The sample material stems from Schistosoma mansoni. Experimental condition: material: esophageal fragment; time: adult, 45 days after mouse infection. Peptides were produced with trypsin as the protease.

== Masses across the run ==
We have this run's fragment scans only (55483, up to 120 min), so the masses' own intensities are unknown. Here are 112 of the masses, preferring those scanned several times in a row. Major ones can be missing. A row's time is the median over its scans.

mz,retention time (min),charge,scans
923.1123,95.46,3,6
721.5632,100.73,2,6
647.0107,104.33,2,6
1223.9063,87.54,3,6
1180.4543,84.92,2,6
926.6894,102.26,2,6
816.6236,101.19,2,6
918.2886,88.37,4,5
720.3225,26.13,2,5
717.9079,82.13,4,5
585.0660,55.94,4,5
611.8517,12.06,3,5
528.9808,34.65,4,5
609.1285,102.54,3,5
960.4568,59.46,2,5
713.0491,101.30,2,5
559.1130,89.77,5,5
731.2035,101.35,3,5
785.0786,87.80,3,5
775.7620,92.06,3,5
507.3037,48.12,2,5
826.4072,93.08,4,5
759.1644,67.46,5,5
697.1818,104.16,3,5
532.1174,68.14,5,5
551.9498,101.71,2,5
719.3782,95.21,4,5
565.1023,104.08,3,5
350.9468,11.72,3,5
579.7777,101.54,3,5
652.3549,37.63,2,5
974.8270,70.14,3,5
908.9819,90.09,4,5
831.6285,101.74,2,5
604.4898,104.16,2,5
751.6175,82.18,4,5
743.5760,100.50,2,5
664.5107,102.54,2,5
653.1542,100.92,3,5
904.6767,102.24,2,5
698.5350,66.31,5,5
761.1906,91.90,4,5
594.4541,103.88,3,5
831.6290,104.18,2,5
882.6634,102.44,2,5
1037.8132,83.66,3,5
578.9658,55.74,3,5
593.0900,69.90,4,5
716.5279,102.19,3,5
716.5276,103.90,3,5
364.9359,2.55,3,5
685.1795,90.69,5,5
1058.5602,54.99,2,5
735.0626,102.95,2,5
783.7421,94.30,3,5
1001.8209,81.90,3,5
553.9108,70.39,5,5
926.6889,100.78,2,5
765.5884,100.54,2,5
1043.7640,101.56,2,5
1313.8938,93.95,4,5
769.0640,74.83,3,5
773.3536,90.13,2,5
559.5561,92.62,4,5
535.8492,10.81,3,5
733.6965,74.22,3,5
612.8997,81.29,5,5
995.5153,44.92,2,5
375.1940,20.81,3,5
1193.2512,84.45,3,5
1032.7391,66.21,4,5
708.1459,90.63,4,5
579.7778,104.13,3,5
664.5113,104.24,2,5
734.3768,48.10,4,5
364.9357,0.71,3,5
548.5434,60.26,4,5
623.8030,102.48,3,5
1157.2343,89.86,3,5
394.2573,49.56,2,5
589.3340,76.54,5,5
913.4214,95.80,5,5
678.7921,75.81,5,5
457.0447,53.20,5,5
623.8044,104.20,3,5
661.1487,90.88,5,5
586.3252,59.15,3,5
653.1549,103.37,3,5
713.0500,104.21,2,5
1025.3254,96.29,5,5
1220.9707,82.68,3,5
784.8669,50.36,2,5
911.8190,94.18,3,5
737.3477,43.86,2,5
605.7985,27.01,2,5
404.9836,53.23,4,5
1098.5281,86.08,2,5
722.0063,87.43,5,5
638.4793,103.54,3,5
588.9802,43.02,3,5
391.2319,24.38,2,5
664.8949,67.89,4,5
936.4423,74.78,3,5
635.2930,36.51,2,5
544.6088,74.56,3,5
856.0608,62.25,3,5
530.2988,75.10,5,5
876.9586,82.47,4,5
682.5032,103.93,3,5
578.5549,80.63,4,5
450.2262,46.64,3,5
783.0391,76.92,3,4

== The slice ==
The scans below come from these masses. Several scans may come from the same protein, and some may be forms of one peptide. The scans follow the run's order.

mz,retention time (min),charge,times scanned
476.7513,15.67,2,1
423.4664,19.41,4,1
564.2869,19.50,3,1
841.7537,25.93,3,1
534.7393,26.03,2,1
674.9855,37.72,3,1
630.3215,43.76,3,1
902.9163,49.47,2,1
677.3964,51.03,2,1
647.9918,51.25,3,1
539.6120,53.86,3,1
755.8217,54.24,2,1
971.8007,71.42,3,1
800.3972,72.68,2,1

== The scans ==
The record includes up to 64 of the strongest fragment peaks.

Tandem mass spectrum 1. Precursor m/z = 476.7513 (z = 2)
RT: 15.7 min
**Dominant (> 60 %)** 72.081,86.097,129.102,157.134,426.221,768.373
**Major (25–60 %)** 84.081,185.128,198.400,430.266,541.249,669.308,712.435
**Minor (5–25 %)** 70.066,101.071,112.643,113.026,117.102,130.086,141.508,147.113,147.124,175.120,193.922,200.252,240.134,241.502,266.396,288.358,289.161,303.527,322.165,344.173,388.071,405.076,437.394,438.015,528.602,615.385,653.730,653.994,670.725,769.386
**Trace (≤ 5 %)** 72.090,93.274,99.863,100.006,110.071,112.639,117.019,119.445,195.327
Ion assignments: 175.120 = y1 +R, 289.161 = y3 +GG, 426.221 = y4 +H, 541.249 = y5 +D, 669.308 = y6 +Q, 768.373 = y7 +V, 185.128 = b2 +AI, 157.134 = a2, 72.081 = Imm-V, 86.097 = Imm-L/I, 101.071 = Imm-Q, 110.071 = Imm-H
What it could be:
1) AIVQDHGGR 99%
Source protein: non-specific serine/threonine protein kinase (G4VR11)

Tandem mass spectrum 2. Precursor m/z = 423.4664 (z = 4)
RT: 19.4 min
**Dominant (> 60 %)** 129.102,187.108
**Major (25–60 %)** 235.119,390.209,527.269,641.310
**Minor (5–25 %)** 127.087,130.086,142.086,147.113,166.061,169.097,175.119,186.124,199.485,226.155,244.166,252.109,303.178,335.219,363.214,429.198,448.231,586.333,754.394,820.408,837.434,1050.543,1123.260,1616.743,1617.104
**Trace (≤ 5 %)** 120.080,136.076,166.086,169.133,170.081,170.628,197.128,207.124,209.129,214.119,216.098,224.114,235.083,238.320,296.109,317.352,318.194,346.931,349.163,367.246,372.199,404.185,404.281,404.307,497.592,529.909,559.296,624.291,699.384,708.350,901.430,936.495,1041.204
Ion assignments: 175.119 = y1 +R, 303.178 = y2 +Q, 390.209 = y3 +S, 527.269 = y4 +H, 641.310 = y5 +N, 754.394 = y6 +I, 901.430 = y7 +M(ox), 1050.543 = b9, 372.199 = y3-H2O, 624.291 = y5-NH3, 837.434 = y7-CH4SO, 936.495 = y8-CH4SO, 559.296 = b5-H2O, 187.108 = a2, 186.124 = int(NV-CO), 207.124 = int(PH-CO), 214.119 = int(NV), 216.098 = int(SQ), 224.114 = int(HN-CO), 226.155 = int(KP), 235.119 = int(PH), 252.109 = int(HN), 349.163 = int(PHN), 363.214 = int(KPH), 448.231 = int(PHNV), 708.350 = int(PHNVM(ox)I)
What it could be:
1) DVKPHNVM(ox)INHSQR 99%
Source protein: non-specific serine/threonine protein kinase (G4VR11)

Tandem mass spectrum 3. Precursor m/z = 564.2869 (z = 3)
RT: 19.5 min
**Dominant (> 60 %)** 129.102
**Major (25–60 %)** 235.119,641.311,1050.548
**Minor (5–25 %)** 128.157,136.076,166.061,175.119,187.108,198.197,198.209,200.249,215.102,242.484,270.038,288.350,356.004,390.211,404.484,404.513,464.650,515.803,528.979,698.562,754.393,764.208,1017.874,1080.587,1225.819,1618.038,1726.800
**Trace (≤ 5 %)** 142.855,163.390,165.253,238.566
The same neutral mass as scan 2, in a different charge state and at about the same time. The peaks in common include scan 2's b9, y1, y3, y5 and y6.
Ion assignments: 175.119 = y1 +R, 390.211 = y3 +SQ, 641.311 = y5 +NH, 754.393 = y6 +I, 215.102 = b2 +DV, 1050.548 = b9, 187.108 = a2
What it could be:
1) DVKPHNVM(ox)INHSQR 90%
Source protein: non-specific serine/threonine protein kinase (G4VR11)

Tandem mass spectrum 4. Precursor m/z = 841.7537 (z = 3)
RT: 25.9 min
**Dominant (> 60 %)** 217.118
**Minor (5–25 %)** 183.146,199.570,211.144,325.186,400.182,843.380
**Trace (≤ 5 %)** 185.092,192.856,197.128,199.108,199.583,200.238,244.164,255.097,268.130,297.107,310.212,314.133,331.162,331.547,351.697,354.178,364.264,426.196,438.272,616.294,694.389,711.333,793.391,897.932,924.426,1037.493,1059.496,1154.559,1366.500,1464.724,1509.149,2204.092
Ion assignments: 217.118 = y2 +PT, 331.162 = y3 +N, 616.294 = y6 +PST, 1059.496 = y11, 211.144 = b2 +IP, 310.212 = b3 +V, 438.272 = b5 +GA, 694.389 = b7 +QQ, 1037.493 = b10 +NND, 199.108 = y2-H2O, 314.133 = y3-NH3, 185.092 = int(PS), 197.128 = int(PV), 325.186 = int(PVGA), 400.182 = int(PSTN)
What it could be:
1) IPVGAQQNNDGNKKPGSTTPSTNPT 90%
Source protein: non-specific serine/threonine protein kinase (G4VR11)

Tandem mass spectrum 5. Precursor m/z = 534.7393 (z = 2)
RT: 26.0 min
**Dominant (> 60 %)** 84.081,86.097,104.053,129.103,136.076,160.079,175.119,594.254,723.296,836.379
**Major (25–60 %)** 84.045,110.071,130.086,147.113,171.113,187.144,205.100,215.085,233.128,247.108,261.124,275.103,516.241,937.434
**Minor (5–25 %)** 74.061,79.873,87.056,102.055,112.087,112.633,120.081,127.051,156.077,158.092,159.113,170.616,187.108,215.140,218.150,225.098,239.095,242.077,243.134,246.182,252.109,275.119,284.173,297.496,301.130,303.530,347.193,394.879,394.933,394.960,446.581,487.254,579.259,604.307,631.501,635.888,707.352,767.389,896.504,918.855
Ion assignments: 147.113 = y1 +K, 218.150 = y2 +A, 347.193 = y3 +E, 594.254 = y5 +SC(cam), 723.296 = y6 +E, 836.379 = y7 +L, 937.434 = y8 +T, 129.103 = y1-H2O, 130.086 = y1-NH3, 215.085 = b2-H2O, 205.100 = a2, 74.061 = Imm-T, 84.045 = Imm-E-H2O, 84.081 = Imm-K-NH3, 86.097 = Imm-L/I, 102.055 = Imm-E, 104.053 = Imm-M
What it could be:
1) MTLESC(cam)EAK 99%
Source protein: Ribosome-binding protein 1 (Ribosome receptor protein) (MRRp), putative (A0A3Q0KSW7)

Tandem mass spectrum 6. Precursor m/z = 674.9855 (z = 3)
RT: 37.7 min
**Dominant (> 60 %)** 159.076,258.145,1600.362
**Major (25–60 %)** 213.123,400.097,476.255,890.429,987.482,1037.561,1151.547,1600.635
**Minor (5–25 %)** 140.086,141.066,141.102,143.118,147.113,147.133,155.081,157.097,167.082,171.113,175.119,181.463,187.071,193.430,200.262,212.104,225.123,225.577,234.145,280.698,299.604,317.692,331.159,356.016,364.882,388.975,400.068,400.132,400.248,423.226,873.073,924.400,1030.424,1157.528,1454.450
Ion assignments: 147.113 = y1 +K, 234.145 = y2 +S, 1157.528 = y9, 159.076 = b2 +SA, 258.145 = b3 +V, 331.159 = y3-NH3, 141.066 = b2-H2O, 423.226 = int(PPID)
What it could be:
1) SAVAPPIDDDRPDYYNSK 85%
2) none of these 15%
Source protein: Putative zinc finger protein (A0A3Q0KTR7)

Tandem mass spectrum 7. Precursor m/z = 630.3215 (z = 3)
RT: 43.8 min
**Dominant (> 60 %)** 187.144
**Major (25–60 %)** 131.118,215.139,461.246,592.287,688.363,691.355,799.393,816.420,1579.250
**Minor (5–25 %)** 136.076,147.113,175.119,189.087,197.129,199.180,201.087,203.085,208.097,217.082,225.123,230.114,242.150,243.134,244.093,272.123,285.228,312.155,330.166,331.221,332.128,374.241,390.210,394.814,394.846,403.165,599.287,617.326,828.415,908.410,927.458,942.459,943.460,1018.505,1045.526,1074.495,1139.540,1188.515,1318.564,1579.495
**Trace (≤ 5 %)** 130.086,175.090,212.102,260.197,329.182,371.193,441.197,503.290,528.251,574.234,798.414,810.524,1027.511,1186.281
Ion assignments: 147.113 = y1 +K, 260.197 = y2 +L, 374.241 = y3 +N, 617.326 = y5 +NE, 688.363 = y6 +A, 816.420 = y7 +Q, 1045.526 = y9 +TQ, 215.139 = b2 +TL, 130.086 = y1-NH3, 798.414 = y7-H2O, 799.393 = y7-NH3, 1027.511 = y9-H2O, 197.129 = b2-H2O, 528.251 = b5-H2O, 599.287 = b6-H2O, 927.458 = b9-H2O, 187.144 = a2, 272.123 = int(AEA), 332.128 = int(MAE), 371.193 = int(AEAV), 403.165 = int(MAEA)
What it could be:
1) TLMAEAVQTQQANENLK 99%
Source protein: Ribosome-binding protein 1 (Ribosome receptor protein) (MRRp), putative (A0A3Q0KSW7)
Likely co-fragmented peptide: LQSELEDMNHVMASQR (3+), giving 175.119 = y1, 242.150 = b2, 329.182 = b3, 390.210 = y3, 461.246 = y4, 592.287 = y5, 691.355 = y6, 828.415 = y7, 942.459 = y8

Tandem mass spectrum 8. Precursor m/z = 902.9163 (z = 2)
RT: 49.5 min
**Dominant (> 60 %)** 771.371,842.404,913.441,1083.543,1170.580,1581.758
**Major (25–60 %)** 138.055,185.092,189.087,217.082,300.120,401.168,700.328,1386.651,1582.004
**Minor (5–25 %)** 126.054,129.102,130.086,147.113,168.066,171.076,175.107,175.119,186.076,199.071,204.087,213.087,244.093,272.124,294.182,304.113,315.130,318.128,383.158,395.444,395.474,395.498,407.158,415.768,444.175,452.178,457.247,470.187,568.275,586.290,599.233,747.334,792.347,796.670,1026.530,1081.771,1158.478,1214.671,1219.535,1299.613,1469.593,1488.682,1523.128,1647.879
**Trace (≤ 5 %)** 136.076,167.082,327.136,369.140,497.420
Ion assignments: 147.113 = y1 +K, 294.182 = y2 +F, 457.247 = y3 +Y, 586.290 = y4 +E, 700.328 = y5 +N, 771.371 = y6 +A, 842.404 = y7 +A, 913.441 = y8 +A, 1026.530 = y9 +L, 1083.543 = y10 +G, 1170.580 = y11 +S, 1299.613 = y12 +E, 1386.651 = y13 +S, 217.082 = b2 +SE, 318.128 = b3 +T, 1219.535 = b13, 129.102 = y1-H2O, 130.086 = y1-NH3, 568.275 = y4-H2O, 199.071 = b2-H2O, 300.120 = b3-H2O, 401.168 = b4-H2O, 189.087 = a2, 244.093 = int(NE), 304.113 = int(SES), 315.130 = int(ANE), 407.158 = int(NEY), 136.076 = Imm-Y
What it could be:
1) SETTSESGLAAANEYFK 99%
Source protein: Ribosome-binding protein 1 (Ribosome receptor protein) (MRRp), putative (A0A3Q0KSW7)

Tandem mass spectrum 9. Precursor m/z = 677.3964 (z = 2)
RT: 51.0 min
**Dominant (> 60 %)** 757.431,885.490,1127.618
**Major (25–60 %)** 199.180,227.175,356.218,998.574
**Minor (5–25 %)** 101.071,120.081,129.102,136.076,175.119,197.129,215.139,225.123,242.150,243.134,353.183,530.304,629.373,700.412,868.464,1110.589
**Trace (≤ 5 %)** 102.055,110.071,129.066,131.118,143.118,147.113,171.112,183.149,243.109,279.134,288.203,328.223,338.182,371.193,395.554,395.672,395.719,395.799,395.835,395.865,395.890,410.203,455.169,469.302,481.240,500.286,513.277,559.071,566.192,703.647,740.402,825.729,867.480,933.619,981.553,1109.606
Ion assignments: 175.119 = y1 +R, 288.203 = y2 +L, 530.304 = y4 +NQ, 629.373 = y5 +V, 700.412 = y6 +A, 757.431 = y7 +G, 885.490 = y8 +Q, 998.574 = y9 +L, 1127.618 = y10 +E, 227.175 = b2 +II, 356.218 = b3 +E, 469.302 = b4 +L, 513.277 = y4-NH3, 740.402 = y7-NH3, 868.464 = y8-NH3, 981.553 = y9-NH3, 1109.606 = y10-H2O, 1110.589 = y10-NH3, 199.180 = a2, 328.223 = a3, 129.066 = int(GA), 143.118 = int(AV-CO), 171.112 = int(AV), 215.139 = int(IE-CO), 225.123 = int(IE-H2O), 242.150 = int(LQ), 243.109 = int(NQ), 243.134 = int(IE), 353.183 = int(ELQ-H2O), 371.193 = int(ELQ), 101.071 = Imm-Q, 102.055 = Imm-E
What it could be:
1) IIELQGAVNQLR 99%
Source protein: Ribosome-binding protein 1 (Ribosome receptor protein) (MRRp), putative (A0A3Q0KSW7)

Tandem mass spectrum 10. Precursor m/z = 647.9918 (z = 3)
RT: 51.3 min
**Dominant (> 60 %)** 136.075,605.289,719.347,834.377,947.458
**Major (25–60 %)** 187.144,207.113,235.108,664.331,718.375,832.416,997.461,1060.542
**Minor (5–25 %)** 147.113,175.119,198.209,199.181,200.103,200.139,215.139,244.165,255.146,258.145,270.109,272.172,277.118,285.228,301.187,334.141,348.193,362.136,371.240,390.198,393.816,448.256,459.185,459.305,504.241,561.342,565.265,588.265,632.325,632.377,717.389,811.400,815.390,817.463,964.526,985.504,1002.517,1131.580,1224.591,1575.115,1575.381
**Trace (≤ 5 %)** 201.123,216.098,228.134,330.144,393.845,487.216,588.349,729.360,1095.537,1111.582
Ion assignments: 147.113 = y1 +K, 390.198 = y3 +NE, 504.241 = y4 +N, 605.289 = y5 +T, 718.375 = y6 +I, 832.416 = y7 +N, 1002.517 = y9 +GL, 565.265 = b5, 664.331 = b6 +V, 811.400 = b7 +F, 997.461 = b9 +EG, 1224.591 = b11 +LN, 258.145 = y2-H2O, 487.216 = y4-NH3, 588.265 = y5-NH3, 815.390 = y7-NH3, 985.504 = y9-NH3, 330.144 = int(TNN), 334.141 = int(FEG), 459.185 = int(TNNE), 136.075 = Imm-Y
What it could be:
1) GKYSEVFEGLNITNNEK 99%
Source protein: non-specific serine/threonine protein kinase (G4VR11)
Likely co-fragmented peptide: YALLDSSC(cam)IPR (2+), giving 175.119 = y1, 235.108 = b2, 272.172 = y2, 348.193 = b3, 719.347 = y6, 834.377 = y7, 947.458 = y8, 1060.542 = y9, 1131.580 = y10

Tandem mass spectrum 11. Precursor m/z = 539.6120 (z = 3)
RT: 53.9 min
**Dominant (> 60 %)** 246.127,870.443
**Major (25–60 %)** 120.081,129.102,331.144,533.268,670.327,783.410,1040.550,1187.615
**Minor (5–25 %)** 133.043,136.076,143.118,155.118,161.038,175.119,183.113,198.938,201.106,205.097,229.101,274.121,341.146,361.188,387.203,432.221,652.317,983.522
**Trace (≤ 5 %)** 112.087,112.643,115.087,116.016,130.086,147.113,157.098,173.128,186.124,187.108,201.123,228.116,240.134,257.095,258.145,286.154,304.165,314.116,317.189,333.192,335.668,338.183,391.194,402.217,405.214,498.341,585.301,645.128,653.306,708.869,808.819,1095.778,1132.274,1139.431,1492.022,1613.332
Ion assignments: 175.119 = y1 +R, 304.165 = y2 +E, 432.221 = y3 +Q, 533.268 = y4 +T, 670.327 = y5 +H, 335.668 = y5 2+, 783.410 = y6 +L, 870.443 = y7 +S, 983.522 = y8 +L, 1040.550 = y9 +G, 1187.615 = y10 +F, 274.121 = b2 +C(cam)L, 331.144 = b3 +G, 286.154 = y2-H2O, 652.317 = y5-H2O, 653.306 = y5-NH3, 585.301 = y10-H2O 2+, 133.043 = a1, 246.127 = a2, 129.102 = int(GV-CO), 157.098 = int(GV), 173.128 = int(LS-CO), 183.113 = int(LS-H2O), 201.123 = int(LS), 205.097 = int(FG), 240.134 = int(GLS-H2O), 258.145 = int(GLS), 338.183 = int(SLH), 361.188 = int(GVFG), 405.214 = int(FGLS), 112.087 = Imm-R-NH3, 120.081 = Imm-F
What it could be:
1) C(cam)LGVFGLSLHTQER 99%
Source protein: Transformer-2-related (G4VPR1)

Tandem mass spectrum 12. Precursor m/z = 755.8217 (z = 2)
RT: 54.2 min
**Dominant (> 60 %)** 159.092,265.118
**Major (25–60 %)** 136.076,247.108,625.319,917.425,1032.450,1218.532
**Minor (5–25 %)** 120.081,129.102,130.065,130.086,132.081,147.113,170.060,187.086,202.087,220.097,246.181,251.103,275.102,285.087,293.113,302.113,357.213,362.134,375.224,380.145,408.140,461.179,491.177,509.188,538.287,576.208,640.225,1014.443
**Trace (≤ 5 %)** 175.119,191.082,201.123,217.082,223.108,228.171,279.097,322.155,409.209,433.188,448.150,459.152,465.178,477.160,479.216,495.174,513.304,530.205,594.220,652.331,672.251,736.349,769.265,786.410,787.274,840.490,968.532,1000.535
Ion assignments: 147.113 = y1 +K, 246.181 = y2 +V, 375.224 = y3 +E, 538.287 = y4 +Y, 625.319 = y5 +S, 917.425 = y7 +YE, 1032.450 = y8 +D, 1218.532 = y9 +W, 293.113 = b2 +EY, 594.220 = b4 +WD, 129.102 = y1-H2O, 130.086 = y1-NH3, 228.171 = y2-H2O, 357.213 = y3-H2O, 736.349 = y6-H2O, 1014.443 = y8-H2O, 275.102 = b2-H2O, 461.179 = b3-H2O, 576.208 = b4-H2O, 265.118 = a2, 217.082 = int(ES), 223.108 = int(SY-CO), 251.103 = int(SY), 279.097 = int(DY), 302.113 = int(WD), 362.134 = int(YES-H2O), 380.145 = int(YES), 408.140 = int(DYE), 465.178 = int(YWD), 479.216 = int(SYEV), 495.174 = int(DYES), 509.188 = int(ESYE), 136.076 = Imm-Y, 159.092 = Imm-W
What it could be:
1) EYWDYESYEVK 99%
Source protein: non-specific serine/threonine protein kinase (G4VR11)

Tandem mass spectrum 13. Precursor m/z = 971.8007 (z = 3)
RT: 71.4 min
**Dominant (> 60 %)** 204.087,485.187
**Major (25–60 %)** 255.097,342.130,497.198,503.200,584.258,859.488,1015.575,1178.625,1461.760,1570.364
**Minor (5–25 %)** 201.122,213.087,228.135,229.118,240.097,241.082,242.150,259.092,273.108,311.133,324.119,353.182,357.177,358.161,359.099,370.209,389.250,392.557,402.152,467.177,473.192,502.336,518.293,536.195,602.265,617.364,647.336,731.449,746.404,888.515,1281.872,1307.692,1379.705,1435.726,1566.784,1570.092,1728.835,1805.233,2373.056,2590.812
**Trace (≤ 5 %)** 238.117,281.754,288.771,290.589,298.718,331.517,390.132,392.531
Ion assignments: 389.250 = y3 +NKK, 518.293 = y4 +E, 647.336 = y5 +E, 746.404 = y6 +V, 859.488 = y7 +L, 1015.575 = y9 +GV, 273.108 = b2 +(ac)-TE, 402.152 = b3 +E, 503.200 = b4 +T, 602.265 = b5 +V, 255.097 = b2-H2O, 485.187 = b4-H2O, 584.258 = b5-H2O, 357.177 = int(EIN), 358.161 = int(VEE), 536.195 = int(NYEE)
What it could be:
1) (ac)-TEETVVEEINYEEQYGVLVEENKK 99%
Source protein: Ribosome-binding protein 1 (Ribosome receptor protein) (MRRp), putative (A0A3Q0KSW7)

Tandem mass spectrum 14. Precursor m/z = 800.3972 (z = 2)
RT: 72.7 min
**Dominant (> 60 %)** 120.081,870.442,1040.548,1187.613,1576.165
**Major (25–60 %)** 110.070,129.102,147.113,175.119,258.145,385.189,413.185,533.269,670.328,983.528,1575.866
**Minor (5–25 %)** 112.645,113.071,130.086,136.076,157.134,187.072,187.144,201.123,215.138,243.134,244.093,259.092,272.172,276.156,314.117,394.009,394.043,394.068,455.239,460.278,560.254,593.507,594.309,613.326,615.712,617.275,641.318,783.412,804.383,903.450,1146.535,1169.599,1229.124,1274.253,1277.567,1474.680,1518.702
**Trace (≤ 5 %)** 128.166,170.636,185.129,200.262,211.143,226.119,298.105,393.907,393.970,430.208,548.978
Against scan 11, this peptide measures about 17.03 Da lighter. Recurring here: scan 11's y1, y4, y5, y6, y7, y8, y9 and y10. Moved by the same mass: scan 11's b3 to 314.117.
Ion assignments: 175.119 = y1 +R, 533.269 = y4 +TQE, 670.328 = y5 +H, 783.412 = y6 +L, 870.442 = y7 +S, 983.528 = y8 +L, 1040.548 = y9 +G, 1187.613 = y10 +F, 594.309 = y10 2+, 314.117 = b3 +C(pyrocam)LG, 413.185 = b4 +V, 560.254 = b5 +F, 617.275 = b6 +G, 1169.599 = y10-H2O, 385.189 = a4, 201.123 = int(LS), 258.145 = int(GLS), 110.070 = Imm-H, 120.081 = Imm-F
What it could be:
1) C(pyrocam)LGVFGLSLHTQER 70%
2) none of these 30%
Source protein: Transformer-2-related (G4VPR1), if the peptide is right

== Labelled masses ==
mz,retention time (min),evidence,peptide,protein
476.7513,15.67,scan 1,AIVQDHGGR,non-specific serine/threonine protein kinase (G4VR11)
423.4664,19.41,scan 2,DVKPHNVM(ox)INHSQR,non-specific serine/threonine protein kinase (G4VR11)
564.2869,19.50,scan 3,DVKPHNVM(ox)INHSQR,non-specific serine/threonine protein kinase (G4VR11)
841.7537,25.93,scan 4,IPVGAQQNNDGNKKPGSTTPSTNPT,non-specific serine/threonine protein kinase (G4VR11)
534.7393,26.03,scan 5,MTLESC(cam)EAK,"Ribosome-binding protein 1 (Ribosome receptor protein) (MRRp), putative (A0A3Q0KSW7)"
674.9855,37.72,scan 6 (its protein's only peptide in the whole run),SAVAPPIDDDRPDYYNSK,Putative zinc finger protein (A0A3Q0KTR7) (rests on one peptide)
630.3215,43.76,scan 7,TLMAEAVQTQQANENLK,"Ribosome-binding protein 1 (Ribosome receptor protein) (MRRp), putative (A0A3Q0KSW7)"
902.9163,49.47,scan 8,SETTSESGLAAANEYFK,"Ribosome-binding protein 1 (Ribosome receptor protein) (MRRp), putative (A0A3Q0KSW7)"
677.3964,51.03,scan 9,IIELQGAVNQLR,"Ribosome-binding protein 1 (Ribosome receptor protein) (MRRp), putative (A0A3Q0KSW7)"
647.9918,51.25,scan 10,GKYSEVFEGLNITNNEK,non-specific serine/threonine protein kinase (G4VR11)
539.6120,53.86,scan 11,C(cam)LGVFGLSLHTQER,Transformer-2-related (G4VPR1)
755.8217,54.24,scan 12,EYWDYESYEVK,non-specific serine/threonine protein kinase (G4VR11)
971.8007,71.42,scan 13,(ac)-TEETVVEEINYEEQYGVLVEENKK,"Ribosome-binding protein 1 (Ribosome receptor protein) (MRRp), putative (A0A3Q0KSW7)"
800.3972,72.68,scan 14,C(pyrocam)LGVFGLSLHTQER (uncertain),"Transformer-2-related (G4VPR1), if the peptide is right"

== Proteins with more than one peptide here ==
- Scans 1, 2, 3, 4, 10 and 12: 5 peptides of non-specific serine/threonine protein kinase (G4VR11). These scans cover residues 20-30, 46-62, 154-167 and 324-357 of its 357 residues.
- Scans 5, 7, 8, 9 and 13: 5 peptides of Ribosome-binding protein 1 (Ribosome receptor protein) (MRRp), putative (A0A3Q0KSW7). These scans cover residues 2-25, 87-95, 184-200, 451-462 and 638-654 of its 762 residues.